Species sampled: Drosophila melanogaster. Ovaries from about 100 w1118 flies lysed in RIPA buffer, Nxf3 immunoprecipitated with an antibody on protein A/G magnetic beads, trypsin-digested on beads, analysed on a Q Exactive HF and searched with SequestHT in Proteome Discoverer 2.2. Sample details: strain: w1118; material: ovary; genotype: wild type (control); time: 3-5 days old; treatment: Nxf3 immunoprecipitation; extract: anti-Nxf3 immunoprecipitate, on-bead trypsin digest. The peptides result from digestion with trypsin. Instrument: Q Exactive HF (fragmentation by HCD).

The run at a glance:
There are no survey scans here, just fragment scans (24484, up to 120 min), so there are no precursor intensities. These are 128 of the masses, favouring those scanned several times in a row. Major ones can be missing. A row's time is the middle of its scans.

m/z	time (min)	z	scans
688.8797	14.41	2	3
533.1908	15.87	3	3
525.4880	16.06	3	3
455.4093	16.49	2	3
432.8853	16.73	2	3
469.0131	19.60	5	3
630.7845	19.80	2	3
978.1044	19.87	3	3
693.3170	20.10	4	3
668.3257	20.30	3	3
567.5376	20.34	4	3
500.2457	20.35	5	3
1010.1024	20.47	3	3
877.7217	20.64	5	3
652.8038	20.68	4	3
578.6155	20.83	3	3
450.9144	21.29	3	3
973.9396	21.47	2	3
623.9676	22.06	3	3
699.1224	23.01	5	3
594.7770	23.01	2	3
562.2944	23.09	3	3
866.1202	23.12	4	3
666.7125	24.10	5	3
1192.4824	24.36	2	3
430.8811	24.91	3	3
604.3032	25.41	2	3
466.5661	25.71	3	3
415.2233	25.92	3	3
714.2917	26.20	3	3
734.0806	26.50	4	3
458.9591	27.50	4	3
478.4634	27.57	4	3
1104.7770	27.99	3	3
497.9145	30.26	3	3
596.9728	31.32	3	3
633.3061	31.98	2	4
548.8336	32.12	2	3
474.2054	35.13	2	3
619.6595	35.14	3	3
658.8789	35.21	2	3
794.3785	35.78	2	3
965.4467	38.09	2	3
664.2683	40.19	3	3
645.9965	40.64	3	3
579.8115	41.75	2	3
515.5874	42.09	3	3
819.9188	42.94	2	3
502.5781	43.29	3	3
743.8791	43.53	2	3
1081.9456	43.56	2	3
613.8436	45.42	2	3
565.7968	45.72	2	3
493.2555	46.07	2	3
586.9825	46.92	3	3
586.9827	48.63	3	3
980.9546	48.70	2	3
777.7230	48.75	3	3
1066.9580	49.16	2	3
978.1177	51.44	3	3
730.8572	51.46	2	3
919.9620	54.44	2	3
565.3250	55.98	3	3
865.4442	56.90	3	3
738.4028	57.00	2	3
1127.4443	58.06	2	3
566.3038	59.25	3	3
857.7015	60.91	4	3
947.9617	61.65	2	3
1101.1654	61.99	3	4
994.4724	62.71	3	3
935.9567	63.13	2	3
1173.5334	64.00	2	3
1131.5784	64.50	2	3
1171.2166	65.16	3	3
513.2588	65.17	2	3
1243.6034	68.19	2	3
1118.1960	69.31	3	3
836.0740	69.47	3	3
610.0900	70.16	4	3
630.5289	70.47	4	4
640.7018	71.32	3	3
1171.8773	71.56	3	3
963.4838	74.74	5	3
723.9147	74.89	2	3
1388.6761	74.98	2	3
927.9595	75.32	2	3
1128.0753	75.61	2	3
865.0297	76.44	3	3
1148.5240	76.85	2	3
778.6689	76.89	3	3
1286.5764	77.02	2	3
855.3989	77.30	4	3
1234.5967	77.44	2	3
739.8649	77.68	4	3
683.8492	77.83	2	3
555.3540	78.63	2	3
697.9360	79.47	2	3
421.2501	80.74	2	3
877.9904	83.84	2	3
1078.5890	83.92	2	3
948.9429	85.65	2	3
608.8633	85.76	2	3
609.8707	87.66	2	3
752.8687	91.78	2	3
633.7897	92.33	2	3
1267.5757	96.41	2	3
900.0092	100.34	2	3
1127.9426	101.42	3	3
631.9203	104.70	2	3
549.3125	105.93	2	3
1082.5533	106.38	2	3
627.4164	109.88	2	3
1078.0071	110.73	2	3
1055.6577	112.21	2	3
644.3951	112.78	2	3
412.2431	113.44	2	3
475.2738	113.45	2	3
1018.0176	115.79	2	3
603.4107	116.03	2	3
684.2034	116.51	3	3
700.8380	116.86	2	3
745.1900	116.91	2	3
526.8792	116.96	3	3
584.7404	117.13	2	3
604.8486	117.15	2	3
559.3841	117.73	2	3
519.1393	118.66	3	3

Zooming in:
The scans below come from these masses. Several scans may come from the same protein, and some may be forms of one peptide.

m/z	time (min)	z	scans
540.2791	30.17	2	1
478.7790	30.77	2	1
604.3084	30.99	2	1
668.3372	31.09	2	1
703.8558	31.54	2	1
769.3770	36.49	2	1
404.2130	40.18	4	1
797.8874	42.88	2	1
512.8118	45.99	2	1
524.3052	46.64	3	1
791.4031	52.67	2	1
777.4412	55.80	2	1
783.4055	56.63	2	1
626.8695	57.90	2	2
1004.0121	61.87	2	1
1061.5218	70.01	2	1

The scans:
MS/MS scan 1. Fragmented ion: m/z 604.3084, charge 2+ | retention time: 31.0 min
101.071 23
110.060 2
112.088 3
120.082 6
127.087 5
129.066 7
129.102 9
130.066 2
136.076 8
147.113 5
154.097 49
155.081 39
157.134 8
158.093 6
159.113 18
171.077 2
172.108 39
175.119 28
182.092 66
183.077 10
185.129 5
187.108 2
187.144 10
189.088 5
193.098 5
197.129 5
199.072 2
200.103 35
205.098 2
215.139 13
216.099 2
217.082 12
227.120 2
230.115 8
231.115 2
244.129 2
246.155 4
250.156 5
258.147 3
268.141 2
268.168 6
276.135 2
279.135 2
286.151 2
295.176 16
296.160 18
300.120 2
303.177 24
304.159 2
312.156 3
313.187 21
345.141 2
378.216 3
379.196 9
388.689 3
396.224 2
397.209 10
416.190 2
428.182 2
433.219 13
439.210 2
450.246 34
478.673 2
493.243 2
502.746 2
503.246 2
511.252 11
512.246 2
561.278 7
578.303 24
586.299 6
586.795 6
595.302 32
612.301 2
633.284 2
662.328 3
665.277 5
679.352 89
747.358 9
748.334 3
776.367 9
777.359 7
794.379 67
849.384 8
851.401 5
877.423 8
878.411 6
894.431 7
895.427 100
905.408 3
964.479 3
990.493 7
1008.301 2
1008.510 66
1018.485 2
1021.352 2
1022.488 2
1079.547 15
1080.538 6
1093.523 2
Proposed peptides:
1. QALTDTQFGAR (99%)
Ion assignments: a1+ = 101.07, imm R-NH3 = 112.09, imm F = 120.08, internal GA = 129.07, internal AL-CO = 157.13, y1-NH3+ = 158.09, a2+ = 172.11, y1+ = 175.12, b2-H2O+ = 182.09, b2-NH3+ = 183.08, internal AL = 185.13, internal LT-CO = 187.14, internal TD-CO = 189.09, internal LT-H2O = 197.13, internal TD-H2O = 199.07, b2+ = 200.10, internal FG = 205.10, internal LT = 215.14, internal TD = 217.08, internal TQ = 230.12, y2+ = 246.16, internal QF = 276.14, y3-NH3+ = 286.15, b3-H2O+ = 295.18, b3-NH3+ = 296.16, y3+ = 303.18, b3+ = 313.19, internal DTQ = 345.14, y7-H2O++ = 388.69, b4-H2O+ = 396.22, b4-NH3+ = 397.21, y4-NH3+ = 433.22, y8-H2O++ = 439.21, y4+ = 450.25, b5-H2O+ = 511.25, y5-NH3+ = 561.28, y5+ = 578.30, precursor-H2O++ = 595.30, b6-H2O+ = 612.30, y6-NH3+ = 662.33, y6+ = 679.35, y7-H2O+ = 776.37, y7-NH3+ = 777.36, y7+ = 794.38, y8-H2O+ = 877.42, y8+ = 895.43, y9-H2O+ = 990.49, y9+ = 1008.51, y10+ = 1079.55

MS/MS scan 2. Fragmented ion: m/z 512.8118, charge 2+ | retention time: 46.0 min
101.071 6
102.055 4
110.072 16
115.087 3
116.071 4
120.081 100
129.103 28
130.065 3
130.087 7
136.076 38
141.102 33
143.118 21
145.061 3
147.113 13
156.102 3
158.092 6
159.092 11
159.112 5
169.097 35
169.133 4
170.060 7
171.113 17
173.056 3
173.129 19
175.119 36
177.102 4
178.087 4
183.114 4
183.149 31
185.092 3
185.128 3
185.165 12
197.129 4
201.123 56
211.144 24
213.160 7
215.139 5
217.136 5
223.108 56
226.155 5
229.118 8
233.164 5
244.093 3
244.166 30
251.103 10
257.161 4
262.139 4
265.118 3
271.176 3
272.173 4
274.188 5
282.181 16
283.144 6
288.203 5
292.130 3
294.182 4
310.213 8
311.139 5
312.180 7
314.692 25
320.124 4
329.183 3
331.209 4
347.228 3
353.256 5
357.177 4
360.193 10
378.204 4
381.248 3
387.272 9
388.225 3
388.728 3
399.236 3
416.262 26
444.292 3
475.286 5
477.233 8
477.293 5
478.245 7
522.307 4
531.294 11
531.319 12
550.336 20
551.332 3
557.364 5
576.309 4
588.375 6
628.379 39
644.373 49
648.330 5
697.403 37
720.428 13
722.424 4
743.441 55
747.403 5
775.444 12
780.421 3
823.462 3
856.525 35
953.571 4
Proposed peptides:
1. APLVLDQLR (99%)
Ion assignments: imm Q = 101.07, a2+ = 141.10, y1-NH3+ = 158.09, b2+ = 169.10, y1+ = 175.12, y2-NH3+ = 271.18, b3+ = 282.18, y2+ = 288.20, internal PLV = 310.21, a4+ = 353.26, internal LDQ = 357.18, b4+ = 381.25, y3-NH3+ = 399.24, y3+ = 416.26, y8++ = 477.29, y4+ = 531.29, y5+ = 644.37, y6+ = 743.44, y7+ = 856.53, y8+ = 953.57

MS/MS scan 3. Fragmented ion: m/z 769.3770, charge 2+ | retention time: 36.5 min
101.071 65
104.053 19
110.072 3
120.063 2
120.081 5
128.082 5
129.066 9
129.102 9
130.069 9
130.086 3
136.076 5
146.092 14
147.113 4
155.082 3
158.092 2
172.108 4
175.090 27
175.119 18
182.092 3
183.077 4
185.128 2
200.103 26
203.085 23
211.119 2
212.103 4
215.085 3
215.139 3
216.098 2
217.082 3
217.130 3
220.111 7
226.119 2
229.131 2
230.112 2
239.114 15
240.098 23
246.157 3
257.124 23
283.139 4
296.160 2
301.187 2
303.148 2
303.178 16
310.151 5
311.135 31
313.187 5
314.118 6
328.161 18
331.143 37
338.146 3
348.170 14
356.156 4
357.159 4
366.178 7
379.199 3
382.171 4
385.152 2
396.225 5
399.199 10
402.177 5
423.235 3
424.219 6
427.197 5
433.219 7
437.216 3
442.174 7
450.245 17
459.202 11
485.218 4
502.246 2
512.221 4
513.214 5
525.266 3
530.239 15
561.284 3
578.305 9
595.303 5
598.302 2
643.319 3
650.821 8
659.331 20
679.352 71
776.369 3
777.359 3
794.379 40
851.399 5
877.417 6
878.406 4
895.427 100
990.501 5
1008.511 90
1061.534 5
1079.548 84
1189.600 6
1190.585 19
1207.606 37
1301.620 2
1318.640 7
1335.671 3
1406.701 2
Compared with scan 1, the neutral mass is about 330.14 Da heavier. Shared peaks include scan 1's y3+, y4+, y5+, y6+, y7+, y8+, y9+ and y10+. Moved by the same mass: that scan's b2+ to 530.24 (b5+ here), b3+ to 643.32 (b6+ here).
Proposed peptides:
1. MAQQALTDTQFGAR (99%)
Ion assignments: imm Q = 101.07, imm M = 104.05, imm F = 120.08, internal GA = 129.07, y1-NH3+ = 158.09, internal AQ-CO = 172.11, a2+ = 175.09, y1+ = 175.12, internal AL = 185.13, internal AQ = 200.10, b2+ = 203.09, internal TQ-H2O = 212.10, internal LT = 215.14, internal TD = 217.08, y2-NH3+ = 229.13, internal TQ = 230.11, y2+ = 246.16, internal QQ = 257.12, a3+ = 303.15, y3+ = 303.18, internal QAL = 313.19, b3-NH3+ = 314.12, internal AQQ = 328.16, b3+ = 331.14, internal AQQA = 399.20, y4-NH3+ = 433.22, b4-NH3+ = 442.17, y4+ = 450.25, b4+ = 459.20, a5+ = 502.25, b5-NH3+ = 513.21, b5+ = 530.24, y5+ = 578.31, y11-H2O++ = 595.30, b6+ = 643.32, y12-H2O++ = 659.33, y6+ = 679.35, y7-H2O+ = 776.37, y7-NH3+ = 777.36, y7+ = 794.38, y8-H2O+ = 877.42, y8-NH3+ = 878.41, y8+ = 895.43, y9-H2O+ = 990.50, y9+ = 1008.51, y10-H2O+ = 1061.53, y10+ = 1079.55, y11-H2O+ = 1189.60, y11-NH3+ = 1190.59, y11+ = 1207.61, y12-NH3+ = 1318.64, y12+ = 1335.67, y13+ = 1406.70

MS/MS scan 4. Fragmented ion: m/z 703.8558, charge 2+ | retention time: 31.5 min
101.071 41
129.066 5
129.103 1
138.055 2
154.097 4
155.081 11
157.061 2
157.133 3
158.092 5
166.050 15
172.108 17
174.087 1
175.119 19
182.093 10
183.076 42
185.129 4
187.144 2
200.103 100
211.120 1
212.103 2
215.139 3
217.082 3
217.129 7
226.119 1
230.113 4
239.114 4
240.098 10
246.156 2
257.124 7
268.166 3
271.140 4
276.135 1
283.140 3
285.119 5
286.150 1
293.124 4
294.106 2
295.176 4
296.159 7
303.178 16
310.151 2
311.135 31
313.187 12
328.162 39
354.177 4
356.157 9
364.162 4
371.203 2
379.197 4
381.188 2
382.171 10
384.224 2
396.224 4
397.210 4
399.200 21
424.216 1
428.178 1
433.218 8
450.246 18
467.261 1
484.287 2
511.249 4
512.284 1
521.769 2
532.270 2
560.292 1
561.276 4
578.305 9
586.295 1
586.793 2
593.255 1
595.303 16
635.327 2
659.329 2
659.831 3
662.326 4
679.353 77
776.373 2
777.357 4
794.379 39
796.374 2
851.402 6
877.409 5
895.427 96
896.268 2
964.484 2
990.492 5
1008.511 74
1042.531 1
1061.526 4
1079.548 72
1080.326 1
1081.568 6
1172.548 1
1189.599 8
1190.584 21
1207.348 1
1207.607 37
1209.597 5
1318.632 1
Against scan 3, the neutral mass is about 131.04 Da lighter. Recurring here: scan 3's y4+, y5+, y6+, y7+, y8+, y9+, y10+ and y11+. Shifted by that mass: scan 3's b3+ to 200.10 (b2+ here), b4+ to 328.16 (b3+ here), b5+ to 399.20 (b4+ here), b6+ to 512.28 (b5+ here).
Proposed peptides:
1. AQQALTDTQFGAR (99%)
Ion assignments: imm Q = 101.07, internal GA = 129.07, internal AL-CO = 157.13, y1-NH3+ = 158.09, a2+ = 172.11, y1+ = 175.12, b2-H2O+ = 182.09, b2-NH3+ = 183.08, internal AL = 185.13, internal LT-CO = 187.14, b2+ = 200.10, internal TQ-H2O = 212.10, internal LT = 215.14, internal TD = 217.08, internal TQ = 230.11, y2+ = 246.16, internal QQ = 257.12, internal QF = 276.14, y3-NH3+ = 286.15, y3+ = 303.18, b3-H2O+ = 310.15, b3-NH3+ = 311.14, internal QAL = 313.19, b3+ = 328.16, a4+ = 371.20, b4-H2O+ = 381.19, b4-NH3+ = 382.17, b4+ = 399.20, y4-NH3+ = 433.22, y4+ = 450.25, a5+ = 484.29, b5+ = 512.28, y5-NH3+ = 561.28, y5+ = 578.31, y11-H2O++ = 595.30, y12-H2O++ = 659.33, y6-NH3+ = 662.33, y6+ = 679.35, y7-H2O+ = 776.37, y7-NH3+ = 777.36, y7+ = 794.38, y8-H2O+ = 877.41, y8+ = 895.43, y9-H2O+ = 990.49, y9+ = 1008.51, y10+ = 1079.55, y11-H2O+ = 1189.60, y11-NH3+ = 1190.58, y11+ = 1207.61, y12-NH3+ = 1318.63

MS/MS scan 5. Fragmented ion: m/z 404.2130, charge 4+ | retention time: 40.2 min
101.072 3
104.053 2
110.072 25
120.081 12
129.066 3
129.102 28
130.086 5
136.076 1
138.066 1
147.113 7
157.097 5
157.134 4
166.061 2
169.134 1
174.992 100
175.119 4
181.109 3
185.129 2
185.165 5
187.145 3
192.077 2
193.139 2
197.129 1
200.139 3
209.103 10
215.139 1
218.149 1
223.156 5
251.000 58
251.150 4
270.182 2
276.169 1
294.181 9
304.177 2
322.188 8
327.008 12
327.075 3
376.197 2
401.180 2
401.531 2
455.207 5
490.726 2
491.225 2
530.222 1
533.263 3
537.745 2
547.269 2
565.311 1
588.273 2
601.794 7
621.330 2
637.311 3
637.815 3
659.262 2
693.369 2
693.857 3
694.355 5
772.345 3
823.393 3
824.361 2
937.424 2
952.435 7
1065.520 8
Proposed peptides:
1. AGVLAHLEEERDFK (99%)
Ion assignments: a2+ = 101.07, imm H = 110.07, imm F = 120.08, b2+ = 129.07, y1-H2O+ = 129.10, y1-NH3+ = 130.09, y1+ = 147.11, a3+ = 200.14, internal GVL = 270.18, y2-H2O+ = 276.17, y2+ = 294.18, internal LAH = 322.19, internal ERD = 401.18, y9+++ = 401.53, internal EERD = 530.22, y8++ = 533.26, y4+ = 565.31, y9++ = 601.79, y10++ = 637.31, y10++ M+1 = 637.82, y11++ = 693.86, y5+ = 694.36, y6+ = 823.39, y7+ = 952.44, y8+ = 1065.52

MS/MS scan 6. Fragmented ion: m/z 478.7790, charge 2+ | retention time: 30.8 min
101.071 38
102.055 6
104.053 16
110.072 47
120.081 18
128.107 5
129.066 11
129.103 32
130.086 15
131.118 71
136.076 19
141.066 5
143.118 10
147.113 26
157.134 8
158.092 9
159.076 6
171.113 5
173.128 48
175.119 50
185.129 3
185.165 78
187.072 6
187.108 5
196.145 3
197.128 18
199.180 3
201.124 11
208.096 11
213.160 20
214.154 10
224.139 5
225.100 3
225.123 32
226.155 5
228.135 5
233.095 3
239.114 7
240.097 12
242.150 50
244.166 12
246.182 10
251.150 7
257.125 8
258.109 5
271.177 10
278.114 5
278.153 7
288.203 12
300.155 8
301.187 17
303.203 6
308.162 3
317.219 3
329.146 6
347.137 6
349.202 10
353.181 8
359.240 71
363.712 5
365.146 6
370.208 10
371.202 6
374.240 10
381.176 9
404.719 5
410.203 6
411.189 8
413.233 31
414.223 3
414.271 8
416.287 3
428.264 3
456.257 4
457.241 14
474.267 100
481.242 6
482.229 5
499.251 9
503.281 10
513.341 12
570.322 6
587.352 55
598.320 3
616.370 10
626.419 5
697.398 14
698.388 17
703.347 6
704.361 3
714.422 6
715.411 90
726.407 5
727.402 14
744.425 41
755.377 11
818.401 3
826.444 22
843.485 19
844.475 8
Proposed peptides:
1. LQQLN(+0.98)AIR (99%)
Ion assignments: imm Q = 101.07, y1-NH3+ = 158.09, y1+ = 175.12, a2+ = 214.15, b2-H2O+ = 224.14, b2-NH3+ = 225.12, b2+ = 242.15, y2-NH3+ = 271.18, y2+ = 288.20, internal LN(+0.98)A = 300.16, b3-NH3+ = 353.18, y3+ = 359.24, b3+ = 370.21, y4-H2O+ = 456.26, y4-NH3+ = 457.24, y4+ = 474.27, y5-NH3+ = 570.32, y5+ = 587.35, b5+ = 598.32, y6-NH3+ = 698.39, y6+ = 715.41, y7-NH3+ = 826.44

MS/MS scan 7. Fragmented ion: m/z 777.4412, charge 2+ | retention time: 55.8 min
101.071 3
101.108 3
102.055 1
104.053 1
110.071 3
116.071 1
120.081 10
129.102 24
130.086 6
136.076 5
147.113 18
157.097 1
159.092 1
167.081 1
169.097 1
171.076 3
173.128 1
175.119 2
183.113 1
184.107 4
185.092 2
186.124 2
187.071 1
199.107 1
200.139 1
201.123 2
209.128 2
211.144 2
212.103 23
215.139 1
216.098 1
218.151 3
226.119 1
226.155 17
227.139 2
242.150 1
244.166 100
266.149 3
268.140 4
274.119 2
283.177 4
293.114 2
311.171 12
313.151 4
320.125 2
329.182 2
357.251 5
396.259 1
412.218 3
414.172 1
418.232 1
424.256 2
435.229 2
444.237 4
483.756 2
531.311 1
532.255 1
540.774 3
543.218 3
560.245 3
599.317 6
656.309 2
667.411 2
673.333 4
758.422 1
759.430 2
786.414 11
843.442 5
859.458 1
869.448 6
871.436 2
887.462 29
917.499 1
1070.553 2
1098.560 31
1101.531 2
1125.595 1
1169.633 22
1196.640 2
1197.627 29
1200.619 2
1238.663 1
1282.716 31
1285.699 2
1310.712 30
Proposed peptides:
1. (-17.03)-QRYELLTPNVIPK (99%)
Ion assignments: imm Q = 101.07, imm K = 101.11, imm E = 102.06, y1-H2O+ = 129.10, y1-NH3+ = 130.09, imm Y = 136.08, y1+ = 147.11, internal PN-CO = 184.11, internal TP = 199.11, internal IP = 211.14, internal PN = 212.10, internal LT = 215.14, y2-H2O+ = 226.16, y2-NH3+ = 227.14, y2+ = 244.17, b2+ = 268.14, internal YE = 293.11, internal PNV = 311.17, internal TPN = 313.15, y3+ = 357.25, internal TPNV = 412.22, internal PNVI = 424.26, b7-H2O++ = 435.23, b7++ = 444.24, b8-H2O++ = 483.76, a4+ = 532.26, b9-H2O++ = 540.77, b4-NH3+ = 543.22, b4+ = 560.25, b10++ = 599.32, b5-NH3+ = 656.31, y6+ = 667.41, b5+ = 673.33, a6+ = 758.42, b6+ = 786.41, b7-H2O+ = 869.45, b7+ = 887.46, b9+ = 1098.56, a10+ = 1169.63, b10+ = 1197.63, a11+ = 1282.72, b11+ = 1310.71

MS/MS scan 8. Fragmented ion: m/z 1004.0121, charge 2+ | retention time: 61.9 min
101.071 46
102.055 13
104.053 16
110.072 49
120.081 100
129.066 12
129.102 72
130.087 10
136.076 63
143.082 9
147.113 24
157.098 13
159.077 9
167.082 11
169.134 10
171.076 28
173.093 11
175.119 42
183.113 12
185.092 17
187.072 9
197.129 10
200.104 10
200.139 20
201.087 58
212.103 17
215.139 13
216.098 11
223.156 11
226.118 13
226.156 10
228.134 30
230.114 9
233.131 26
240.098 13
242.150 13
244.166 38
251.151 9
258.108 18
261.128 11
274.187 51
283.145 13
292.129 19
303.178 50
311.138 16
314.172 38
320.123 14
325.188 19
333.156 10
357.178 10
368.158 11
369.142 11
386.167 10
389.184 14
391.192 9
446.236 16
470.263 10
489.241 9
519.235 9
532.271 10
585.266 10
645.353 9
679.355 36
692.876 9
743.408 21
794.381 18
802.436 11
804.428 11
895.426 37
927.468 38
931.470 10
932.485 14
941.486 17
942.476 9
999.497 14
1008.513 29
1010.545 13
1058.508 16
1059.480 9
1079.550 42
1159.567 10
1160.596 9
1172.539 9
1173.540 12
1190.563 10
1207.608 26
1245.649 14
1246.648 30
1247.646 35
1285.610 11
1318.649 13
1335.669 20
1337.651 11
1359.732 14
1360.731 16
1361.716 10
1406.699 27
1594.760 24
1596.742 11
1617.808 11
Relative to scan 3, the neutral mass is about 469.27 Da heavier. Shared peaks include scan 3's y6+, y7+, y8+, y9+, y10+, y11+, y12+ and y13+. Shifted by that mass: scan 3's b5+ to 999.50 (b10+ here).
Proposed peptides:
1. AEIVGMAQQALTDTQFGAR (90%)
Ion assignments: imm Q = 101.07, imm E = 102.06, imm M = 104.05, imm F = 120.08, a2+ = 173.09, y1+ = 175.12, b2+ = 201.09, y3+ = 303.18, b3+ = 314.17, internal QFG = 333.16, b5+ = 470.26, y6+ = 679.36, y7+ = 794.38, y8+ = 895.43, b10+ = 999.50, y9+ = 1008.51, y10+ = 1079.55, y11+ = 1207.61, y12-NH3+ = 1318.65, y12+ = 1335.67, y13+ = 1406.70, y15+ = 1594.76

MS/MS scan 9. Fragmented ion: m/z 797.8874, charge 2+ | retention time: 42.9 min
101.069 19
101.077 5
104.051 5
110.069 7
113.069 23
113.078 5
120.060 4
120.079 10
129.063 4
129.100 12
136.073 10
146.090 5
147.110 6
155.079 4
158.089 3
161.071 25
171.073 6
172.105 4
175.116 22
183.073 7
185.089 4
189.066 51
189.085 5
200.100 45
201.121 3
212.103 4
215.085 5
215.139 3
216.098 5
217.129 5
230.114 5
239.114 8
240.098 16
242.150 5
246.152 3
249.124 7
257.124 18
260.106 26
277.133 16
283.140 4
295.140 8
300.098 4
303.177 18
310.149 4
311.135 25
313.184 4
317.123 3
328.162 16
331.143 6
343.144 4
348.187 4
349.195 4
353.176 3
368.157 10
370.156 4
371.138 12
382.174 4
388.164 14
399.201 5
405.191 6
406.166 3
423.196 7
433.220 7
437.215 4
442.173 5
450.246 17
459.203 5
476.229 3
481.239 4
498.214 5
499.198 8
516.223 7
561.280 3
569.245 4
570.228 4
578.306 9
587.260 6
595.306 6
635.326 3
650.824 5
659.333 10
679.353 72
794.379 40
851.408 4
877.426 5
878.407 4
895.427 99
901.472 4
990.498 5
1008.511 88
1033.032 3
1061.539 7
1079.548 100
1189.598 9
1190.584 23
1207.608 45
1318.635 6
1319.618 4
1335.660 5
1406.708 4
Compared with scan 3, this peptide measures about 57.02 Da heavier. Shared peaks include that scan's y6+, y7+, y8+, y9+, y10+, y11+, y12+ and y13+. Shifted by that mass: scan 3's b2+ to 260.11 (b3+ here), b3+ to 388.16 (b4+ here), b4+ to 516.22 (b5+ here), b5+ to 587.26 (b6+ here).
Proposed peptides:
1. GMAQQALTDTQFGAR (99%)
Ion assignments: imm M = 104.05, imm F = 120.08, internal TQ-H2O = 212.10, internal LT = 215.14, internal TQ = 230.11, internal QQ = 257.12, b3+ = 260.11, y3+ = 303.18, internal AQQ = 328.16, internal MAQ = 331.14, b4-H2O+ = 370.16, b4-NH3+ = 371.14, b4+ = 388.16, internal AQQA = 399.20, y4-NH3+ = 433.22, y4+ = 450.25, internal MAQQ = 459.20, b5-H2O+ = 498.21, b5-NH3+ = 499.20, b5+ = 516.22, y5-NH3+ = 561.28, b6-H2O+ = 569.25, b6-NH3+ = 570.23, y5+ = 578.31, b6+ = 587.26, y11-H2O++ = 595.31, y12-H2O++ = 659.33, y6+ = 679.35, y7+ = 794.38, y8-NH3+ = 878.41, y8+ = 895.43, y9-H2O+ = 990.50, y9+ = 1008.51, y10-H2O+ = 1061.54, y10+ = 1079.55, y11-H2O+ = 1189.60, y11-NH3+ = 1190.58, y11+ = 1207.61, y12-NH3+ = 1318.64, y12+ = 1335.66, y13+ = 1406.71

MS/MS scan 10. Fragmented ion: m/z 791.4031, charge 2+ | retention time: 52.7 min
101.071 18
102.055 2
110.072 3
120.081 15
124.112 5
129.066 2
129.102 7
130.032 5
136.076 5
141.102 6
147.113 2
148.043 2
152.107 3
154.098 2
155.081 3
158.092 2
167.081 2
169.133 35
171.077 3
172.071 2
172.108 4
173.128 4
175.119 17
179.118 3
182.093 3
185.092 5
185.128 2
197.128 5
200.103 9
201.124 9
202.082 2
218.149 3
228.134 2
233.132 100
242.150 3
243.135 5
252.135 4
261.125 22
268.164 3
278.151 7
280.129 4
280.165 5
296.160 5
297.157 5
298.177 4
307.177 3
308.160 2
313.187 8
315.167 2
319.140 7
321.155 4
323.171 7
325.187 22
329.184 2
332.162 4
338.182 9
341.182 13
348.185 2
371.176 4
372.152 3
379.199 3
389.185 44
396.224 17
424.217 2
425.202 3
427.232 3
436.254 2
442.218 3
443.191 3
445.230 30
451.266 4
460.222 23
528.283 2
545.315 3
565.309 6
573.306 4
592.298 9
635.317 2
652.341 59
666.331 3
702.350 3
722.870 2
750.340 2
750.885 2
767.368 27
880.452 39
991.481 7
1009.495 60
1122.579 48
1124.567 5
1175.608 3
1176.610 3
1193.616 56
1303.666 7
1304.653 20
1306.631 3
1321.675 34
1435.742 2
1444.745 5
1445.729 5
Proposed peptides:
1. M(+15.99)IQALELDSNLYR (99%)
Ion assignments: imm Q = 101.07, imm E = 102.06, imm Y = 136.08, y1-NH3+ = 158.09, internal QA-CO = 172.11, y1+ = 175.12, internal AL = 185.13, b2-CH4SO+ = 197.13, internal QA = 200.10, internal SN = 202.08, internal NL = 228.13, a2+ = 233.13, internal IQ = 242.15, internal LE = 243.14, b2+ = 261.13, internal SNL-H2O = 297.16, internal IQA = 313.19, internal SNL = 315.17, y2-NH3+ = 321.16, b3-CH4SO+ = 325.19, y2+ = 338.18, b3-H2O+ = 371.18, b3+ = 389.19, b4-CH4SO+ = 396.22, b4-NH3+ = 443.19, y3+ = 451.27, b4+ = 460.22, a5+ = 545.32, y4+ = 565.31, b5+ = 573.31, y5-NH3+ = 635.32, y5+ = 652.34, b6+ = 702.35, y6-NH3+ = 750.34, y6+ = 767.37, y7+ = 880.45, y8-H2O+ = 991.48, y8+ = 1009.50, y9+ = 1122.58, y10-H2O+ = 1175.61, y10-H2O+ M+1 = 1176.61, y10+ = 1193.62, y11-H2O+ = 1303.67, y11-NH3+ = 1304.65, y11+ = 1321.68

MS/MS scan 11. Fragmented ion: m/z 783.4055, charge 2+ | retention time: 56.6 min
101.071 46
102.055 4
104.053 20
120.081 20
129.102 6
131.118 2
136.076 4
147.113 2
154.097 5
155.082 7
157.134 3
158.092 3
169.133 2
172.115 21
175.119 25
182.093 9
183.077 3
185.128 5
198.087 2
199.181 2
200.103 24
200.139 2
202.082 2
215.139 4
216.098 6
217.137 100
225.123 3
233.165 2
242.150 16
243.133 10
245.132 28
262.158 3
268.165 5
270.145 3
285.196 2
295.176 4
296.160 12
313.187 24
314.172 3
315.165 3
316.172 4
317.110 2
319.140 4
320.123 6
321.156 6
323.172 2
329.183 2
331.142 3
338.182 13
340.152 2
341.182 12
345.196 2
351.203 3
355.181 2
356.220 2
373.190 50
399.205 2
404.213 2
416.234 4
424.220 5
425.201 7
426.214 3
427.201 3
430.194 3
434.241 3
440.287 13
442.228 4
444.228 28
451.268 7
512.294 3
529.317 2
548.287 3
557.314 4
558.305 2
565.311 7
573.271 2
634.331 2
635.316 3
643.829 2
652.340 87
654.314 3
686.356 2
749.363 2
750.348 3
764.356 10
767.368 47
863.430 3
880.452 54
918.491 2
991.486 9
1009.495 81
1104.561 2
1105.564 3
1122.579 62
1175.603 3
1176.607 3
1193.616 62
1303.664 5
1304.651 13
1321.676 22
Against scan 10, this peptide measures about 16.00 Da lighter. Shared peaks include that scan's y4+, y5+, y6+, y7+, y8+, y9+, y10+ and y11+. Moved by the same mass: that scan's b2+ to 245.13, b3+ to 373.19, b4+ to 444.23, b5+ to 557.31, b6+ to 686.36.
Proposed peptides:
1. MIQALELDSNLYR (99%)
Ion assignments: imm Q = 101.07, imm E = 102.06, imm M = 104.05, imm Y = 136.08, internal AL-CO = 157.13, y1-NH3+ = 158.09, y1+ = 175.12, internal AL = 185.13, internal QA = 200.10, internal SN = 202.08, internal LE-CO = 215.14, a2+ = 217.14, internal LE-H2O = 225.12, internal IQ = 242.15, internal LE = 243.13, b2+ = 245.13, internal ALE-H2O = 296.16, internal IQA = 313.19, internal ALE = 314.17, internal SNL = 315.17, internal DSN = 317.11, y2-NH3+ = 321.16, y2+ = 338.18, a3+ = 345.20, b3-H2O+ = 355.18, internal LEL = 356.22, b3+ = 373.19, a4+ = 416.23, b4-H2O+ = 426.21, b4-NH3+ = 427.20, internal LDSN = 430.19, y3-NH3+ = 434.24, internal QALE = 442.23, b4+ = 444.23, y3+ = 451.27, a5+ = 529.32, y4-NH3+ = 548.29, b5+ = 557.31, y4+ = 565.31, y5-H2O+ = 634.33, y5-NH3+ = 635.32, y5+ = 652.34, b6+ = 686.36, y6-H2O+ = 749.36, y6-NH3+ = 750.35, y6+ = 767.37, y7-NH3+ = 863.43, y7+ = 880.45, y8-H2O+ = 991.49, y8+ = 1009.50, y9-H2O+ = 1104.56, y9+ = 1122.58, y10-H2O+ = 1175.60, y10-H2O+ M+1 = 1176.61, y10+ = 1193.62, y11-H2O+ = 1303.66, y11-NH3+ = 1304.65, y11+ = 1321.68

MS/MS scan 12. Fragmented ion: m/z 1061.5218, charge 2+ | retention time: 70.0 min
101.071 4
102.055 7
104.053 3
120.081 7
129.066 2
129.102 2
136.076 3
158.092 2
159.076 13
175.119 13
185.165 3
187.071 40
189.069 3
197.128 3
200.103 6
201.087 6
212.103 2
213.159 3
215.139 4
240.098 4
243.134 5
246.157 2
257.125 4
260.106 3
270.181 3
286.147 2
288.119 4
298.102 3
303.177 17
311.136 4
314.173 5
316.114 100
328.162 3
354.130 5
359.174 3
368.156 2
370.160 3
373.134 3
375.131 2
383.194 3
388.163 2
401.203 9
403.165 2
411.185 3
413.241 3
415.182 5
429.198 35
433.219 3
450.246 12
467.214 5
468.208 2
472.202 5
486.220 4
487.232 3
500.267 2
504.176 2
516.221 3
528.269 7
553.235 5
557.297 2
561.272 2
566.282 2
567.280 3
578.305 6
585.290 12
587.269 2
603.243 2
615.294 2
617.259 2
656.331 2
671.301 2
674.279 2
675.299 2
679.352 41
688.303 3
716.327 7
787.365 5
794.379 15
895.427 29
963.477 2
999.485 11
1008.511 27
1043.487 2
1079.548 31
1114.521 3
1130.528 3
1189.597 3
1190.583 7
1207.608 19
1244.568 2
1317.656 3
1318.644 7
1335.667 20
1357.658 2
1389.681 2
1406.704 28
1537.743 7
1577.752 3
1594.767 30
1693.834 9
Compared with scan 8, this peptide measures about 115.02 Da heavier. Recurring here: scan 8's y7+, y8+, y9+, y10+, y11+, y12+, y13+ and y15+. Moved by the same mass: that scan's b2+ to 316.11 (b3+ here), b3+ to 429.20 (b4+ here), b5+ to 585.29 (b6+ here), b10+ to 1114.52 (b11+ here).
Proposed peptides:
1. DAEIVGMAQQALTDTQFGAR (99%)
Ion assignments: imm Q = 101.07, imm E = 102.06, imm M = 104.05, imm F = 120.08, internal GA = 129.07, y1-NH3+ = 158.09, a2+ = 159.08, y1+ = 175.12, internal IV-CO = 185.17, b2+ = 187.07, internal GM = 189.07, internal LT-H2O = 197.13, internal AQ = 200.10, internal AE = 201.09, internal IV = 213.16, internal LT = 215.14, internal EI = 243.13, y2+ = 246.16, internal QQ = 257.13, internal GMA = 260.11, internal IVG = 270.18, a3+ = 288.12, b3-H2O+ = 298.10, y3+ = 303.18, internal AEI = 314.17, b3+ = 316.11, internal AQQ = 328.16, internal VGMA = 359.17, internal GMAQ = 388.16, a4+ = 401.20, b4-H2O+ = 411.19, internal AEIV = 413.24, b4+ = 429.20, y4-NH3+ = 433.22, y4+ = 450.25, b5+ = 528.27, a6+ = 557.30, y5-NH3+ = 561.27, b6-H2O+ = 567.28, y5+ = 578.31, b6+ = 585.29, y6+ = 679.35, b7+ = 716.33, b8+ = 787.37, y7+ = 794.38, y8+ = 895.43, y9+ = 1008.51, b10+ = 1043.49, y10+ = 1079.55, b11+ = 1114.52, y11-H2O+ = 1189.60, y11-NH3+ = 1190.58, y11+ = 1207.61, y12-H2O+ = 1317.66, y12-NH3+ = 1318.64, y12+ = 1335.67, y13-NH3+ = 1389.68, y13+ = 1406.70, y14+ = 1537.74, y15-NH3+ = 1577.75, y15+ = 1594.77, y16+ = 1693.83

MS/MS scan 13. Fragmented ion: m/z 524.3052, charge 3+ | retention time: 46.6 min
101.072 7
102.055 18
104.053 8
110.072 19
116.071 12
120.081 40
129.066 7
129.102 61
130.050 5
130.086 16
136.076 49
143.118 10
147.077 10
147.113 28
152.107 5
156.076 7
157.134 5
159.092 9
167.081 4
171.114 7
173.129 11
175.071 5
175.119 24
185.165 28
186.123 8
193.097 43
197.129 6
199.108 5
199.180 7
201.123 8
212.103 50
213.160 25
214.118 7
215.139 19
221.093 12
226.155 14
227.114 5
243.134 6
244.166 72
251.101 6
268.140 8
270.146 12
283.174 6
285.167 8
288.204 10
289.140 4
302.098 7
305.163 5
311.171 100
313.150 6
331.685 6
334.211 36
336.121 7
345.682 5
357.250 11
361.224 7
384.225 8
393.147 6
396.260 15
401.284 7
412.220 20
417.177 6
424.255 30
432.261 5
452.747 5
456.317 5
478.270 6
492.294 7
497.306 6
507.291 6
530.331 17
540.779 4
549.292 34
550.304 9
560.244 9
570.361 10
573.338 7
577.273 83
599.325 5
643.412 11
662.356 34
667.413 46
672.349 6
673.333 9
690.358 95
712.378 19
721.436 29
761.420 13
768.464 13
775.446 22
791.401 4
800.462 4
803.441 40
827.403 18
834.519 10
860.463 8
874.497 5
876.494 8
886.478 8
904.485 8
Relative to scan 7, the neutral mass is about 17.03 Da heavier. Recurring here: scan 7's y1+, y2+, y3+ and y6+. Moved by the same mass: scan 7's b2+ to 285.17, b4+ to 577.27, b5+ to 690.36, b6+ to 803.44, b7+ to 904.49.
Proposed peptides:
1. QRYELLTPNVIPK (99%)
Ion assignments: a1+ = 101.07, imm E = 102.06, y1-H2O+ = 129.10, y1-NH3+ = 130.09, imm Y = 136.08, y1+ = 147.11, y2-H2O+ = 226.16, y2+ = 244.17, b2-NH3+ = 268.14, b2+ = 285.17, b4++ = 289.14, internal PNV = 311.17, internal TPN = 313.15, y6++ = 334.21, b5++ = 345.68, y3+ = 357.25, internal TPNV = 412.22, internal PNVI = 424.26, b7++ = 452.75, y4+ = 456.32, b9-H2O++ = 549.29, b4-NH3+ = 560.24, y5+ = 570.36, b4+ = 577.27, y6+ = 667.41, b5-H2O+ = 672.35, b5-NH3+ = 673.33, b5+ = 690.36, y7+ = 768.46, a6+ = 775.45, b6+ = 803.44, a7+ = 876.49, b7-H2O+ = 886.48, b7+ = 904.49

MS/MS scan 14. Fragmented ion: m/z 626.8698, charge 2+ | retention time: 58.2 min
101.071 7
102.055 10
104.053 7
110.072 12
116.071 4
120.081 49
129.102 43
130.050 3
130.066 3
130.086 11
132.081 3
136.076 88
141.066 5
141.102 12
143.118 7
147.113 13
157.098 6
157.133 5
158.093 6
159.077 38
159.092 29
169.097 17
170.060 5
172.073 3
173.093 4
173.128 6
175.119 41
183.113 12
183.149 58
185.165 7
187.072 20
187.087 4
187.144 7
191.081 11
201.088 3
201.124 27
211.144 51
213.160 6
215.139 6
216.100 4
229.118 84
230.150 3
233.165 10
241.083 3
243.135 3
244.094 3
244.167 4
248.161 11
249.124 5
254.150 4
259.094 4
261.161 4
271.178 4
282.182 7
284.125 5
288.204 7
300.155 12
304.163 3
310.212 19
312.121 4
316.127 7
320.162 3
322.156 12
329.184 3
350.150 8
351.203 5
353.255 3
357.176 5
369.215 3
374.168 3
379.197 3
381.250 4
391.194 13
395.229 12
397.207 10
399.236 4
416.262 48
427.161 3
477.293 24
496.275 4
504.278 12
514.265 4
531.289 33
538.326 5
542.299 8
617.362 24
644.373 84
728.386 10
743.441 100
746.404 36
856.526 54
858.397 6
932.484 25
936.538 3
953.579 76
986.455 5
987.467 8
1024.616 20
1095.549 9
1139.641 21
Relative to scan 2, this peptide measures about 228.12 Da heavier. The peaks in common include that scan's y2+, y3+, y4+, y5+, y6+, y7+, y8+ and y8++. Moved by the same mass: scan 2's b2+ to 397.21 (b4+ here).
Proposed peptides:
1. IDAPLVLDQLR (99%)
Ion assignments: imm Q = 101.07, internal AP-CO = 141.10, y1-NH3+ = 158.09, internal DA-CO = 159.08, internal AP = 169.10, y1+ = 175.12, internal PL-CO = 183.15, internal LV-CO = 185.17, internal DA = 187.07, a2+ = 201.12, internal PL = 211.14, internal LV = 213.16, b2+ = 229.12, internal DQ = 244.09, y2-NH3+ = 271.18, internal APL = 282.18, internal DAP = 284.13, y2+ = 288.20, b3+ = 300.16, internal PLV = 310.21, internal LDQ = 357.18, a4+ = 369.22, b4-H2O+ = 379.20, internal APLV = 381.25, b4+ = 397.21, y3-NH3+ = 399.24, y3+ = 416.26, y8++ = 477.29, y4-NH3+ = 514.27, y4+ = 531.29, internal PLVLD = 538.33, y5+ = 644.37, y6+ = 743.44, y7+ = 856.53, y8+ = 953.58, y9+ = 1024.62, y10+ = 1139.64

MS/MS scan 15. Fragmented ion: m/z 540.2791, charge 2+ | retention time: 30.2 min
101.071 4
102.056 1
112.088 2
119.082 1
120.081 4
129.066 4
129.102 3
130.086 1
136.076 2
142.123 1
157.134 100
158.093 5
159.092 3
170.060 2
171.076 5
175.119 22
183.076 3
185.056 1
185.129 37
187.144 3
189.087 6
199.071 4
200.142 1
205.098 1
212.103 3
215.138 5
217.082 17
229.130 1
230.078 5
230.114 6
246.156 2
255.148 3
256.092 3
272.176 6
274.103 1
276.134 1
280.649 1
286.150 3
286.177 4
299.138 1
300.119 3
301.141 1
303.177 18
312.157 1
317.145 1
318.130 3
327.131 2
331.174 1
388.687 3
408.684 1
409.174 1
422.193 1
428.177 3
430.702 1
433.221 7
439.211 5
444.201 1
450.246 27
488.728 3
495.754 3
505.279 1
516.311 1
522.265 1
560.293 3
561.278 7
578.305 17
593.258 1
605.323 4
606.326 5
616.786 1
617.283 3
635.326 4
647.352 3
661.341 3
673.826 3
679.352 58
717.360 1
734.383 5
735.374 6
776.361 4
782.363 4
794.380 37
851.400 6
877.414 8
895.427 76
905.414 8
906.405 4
Relative to scan 1, this peptide measures about 128.06 Da lighter. Shared peaks include that scan's y1+, y2+, y3+, y4+, y5+, y6+, y7+ and y8+. Moved by the same mass: scan 1's b3+ to 185.13 (b2+ here).
Proposed peptides:
1. ALTDTQFGAR (99%)
Ion assignments: imm Q = 101.07, imm R-NH3 = 112.09, imm F = 120.08, internal GA = 129.07, a2+ = 157.13, y1-NH3+ = 158.09, y1+ = 175.12, b2+ = 185.13, internal LT-CO = 187.14, internal TD-CO = 189.09, internal TD-H2O = 199.07, internal FG = 205.10, internal TQ-H2O = 212.10, internal LT = 215.14, internal TD = 217.08, y2-NH3+ = 229.13, internal TQ = 230.11, y2+ = 246.16, internal QF = 276.13, y3-NH3+ = 286.15, b3+ = 286.18, internal TDT-H2O = 300.12, y3+ = 303.18, internal TDT = 318.13, y6-H2O++ = 331.17, y7-H2O++ = 388.69, y4-NH3+ = 433.22, y8-H2O++ = 439.21, y4+ = 450.25, y9-H2O++ = 495.75, y5-NH3+ = 561.28, y5+ = 578.31, y6-H2O+ = 661.34, y6+ = 679.35, y7+ = 794.38, y8-H2O+ = 877.41, y8+ = 895.43

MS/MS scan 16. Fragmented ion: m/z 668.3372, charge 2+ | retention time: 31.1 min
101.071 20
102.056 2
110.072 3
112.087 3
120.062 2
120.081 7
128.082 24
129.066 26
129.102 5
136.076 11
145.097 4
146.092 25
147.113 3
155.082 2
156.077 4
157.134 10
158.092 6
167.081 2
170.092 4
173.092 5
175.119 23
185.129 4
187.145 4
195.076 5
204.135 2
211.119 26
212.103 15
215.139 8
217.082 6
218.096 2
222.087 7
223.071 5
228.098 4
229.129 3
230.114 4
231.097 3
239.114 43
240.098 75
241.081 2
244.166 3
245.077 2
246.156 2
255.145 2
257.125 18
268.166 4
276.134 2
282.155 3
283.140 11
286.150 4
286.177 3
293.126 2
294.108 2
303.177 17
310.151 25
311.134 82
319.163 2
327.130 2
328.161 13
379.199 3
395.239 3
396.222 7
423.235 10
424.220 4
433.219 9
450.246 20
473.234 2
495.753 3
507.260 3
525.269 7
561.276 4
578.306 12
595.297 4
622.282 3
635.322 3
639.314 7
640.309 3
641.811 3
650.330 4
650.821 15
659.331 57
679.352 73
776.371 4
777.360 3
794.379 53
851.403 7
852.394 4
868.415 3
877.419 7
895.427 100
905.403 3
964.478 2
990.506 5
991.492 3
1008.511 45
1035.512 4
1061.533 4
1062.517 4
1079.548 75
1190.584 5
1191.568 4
Relative to scan 4, this peptide measures about 71.04 Da lighter. The peaks in common include scan 4's y3+, y4+, y5+, y6+, y7+, y8+, y9+ and y10+. Moved by the same mass: that scan's b3+ to 257.13 (b2+ here), b4+ to 328.16 (b3+ here).
Proposed peptides:
1. QQALTDTQFGAR (99%)
Ion assignments: a1+ = 101.07, imm R-NH3 = 112.09, imm F = 120.08, internal GA = 129.07, internal AL-CO = 157.13, y1-NH3+ = 158.09, y1+ = 175.12, internal AL = 185.13, internal LT-CO = 187.15, internal TQ-H2O = 212.10, internal LT = 215.14, internal TD = 217.08, a2+ = 229.13, internal TQ = 230.11, b2-H2O+ = 239.11, b2-NH3+ = 240.10, y2+ = 246.16, b2+ = 257.13, internal ALT-H2O = 268.17, internal QF = 276.13, y3-NH3+ = 286.15, internal ALT = 286.18, y3+ = 303.18, b3-H2O+ = 310.15, b3-NH3+ = 311.13, b3+ = 328.16, b4-H2O+ = 423.24, b4-NH3+ = 424.22, y4-NH3+ = 433.22, y4+ = 450.25, y9-H2O++ = 495.75, b5-NH3+ = 525.27, y5-NH3+ = 561.28, y5+ = 578.31, y11-H2O++ = 595.30, b6-H2O+ = 639.31, precursor-H2O++ = 659.33, y6+ = 679.35, y7-H2O+ = 776.37, y7-NH3+ = 777.36, y7+ = 794.38, b8-H2O+ = 868.42, y8-H2O+ = 877.42, y8+ = 895.43, y9-H2O+ = 990.51, y9-NH3+ = 991.49, y9+ = 1008.51, y10-H2O+ = 1061.53, y10-NH3+ = 1062.52, y10+ = 1079.55, y11-NH3+ = 1190.58

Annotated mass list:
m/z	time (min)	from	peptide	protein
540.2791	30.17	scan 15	ALTDTQFGAR	zip
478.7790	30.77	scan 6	LQQLN(+0.98)AIR	zip
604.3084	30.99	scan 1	QALTDTQFGAR	zip
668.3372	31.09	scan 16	QQALTDTQFGAR	zip
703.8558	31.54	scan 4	AQQALTDTQFGAR	zip
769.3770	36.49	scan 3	MAQQALTDTQFGAR	zip
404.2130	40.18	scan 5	AGVLAHLEEERDFK	zip
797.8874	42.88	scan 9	GMAQQALTDTQFGAR	zip
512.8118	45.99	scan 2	APLVLDQLR	zip
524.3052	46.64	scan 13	QRYELLTPNVIPK	zip
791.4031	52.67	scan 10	M(+15.99)IQALELDSNLYR	zip
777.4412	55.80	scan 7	(-17.03)-QRYELLTPNVIPK	zip
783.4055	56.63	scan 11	MIQALELDSNLYR	zip
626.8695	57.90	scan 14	IDAPLVLDQLR	zip
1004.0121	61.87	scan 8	AEIVGMAQQALTDTQFGAR	zip
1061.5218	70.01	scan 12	DAEIVGMAQQALTDTQFGAR	zip

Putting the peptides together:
- Scans 1, 2, 3, 4, 5, 6, 7, 8, 9, 10, 11, 12, 13, 14, 15 and 16: 14 peptides of Myosin heavy chain, non-muscle (zip, Q99323). These scans cover residues 709-728, 774-784, 810-822, 834-846, 856-869 and 894-901 of its 2057 residues.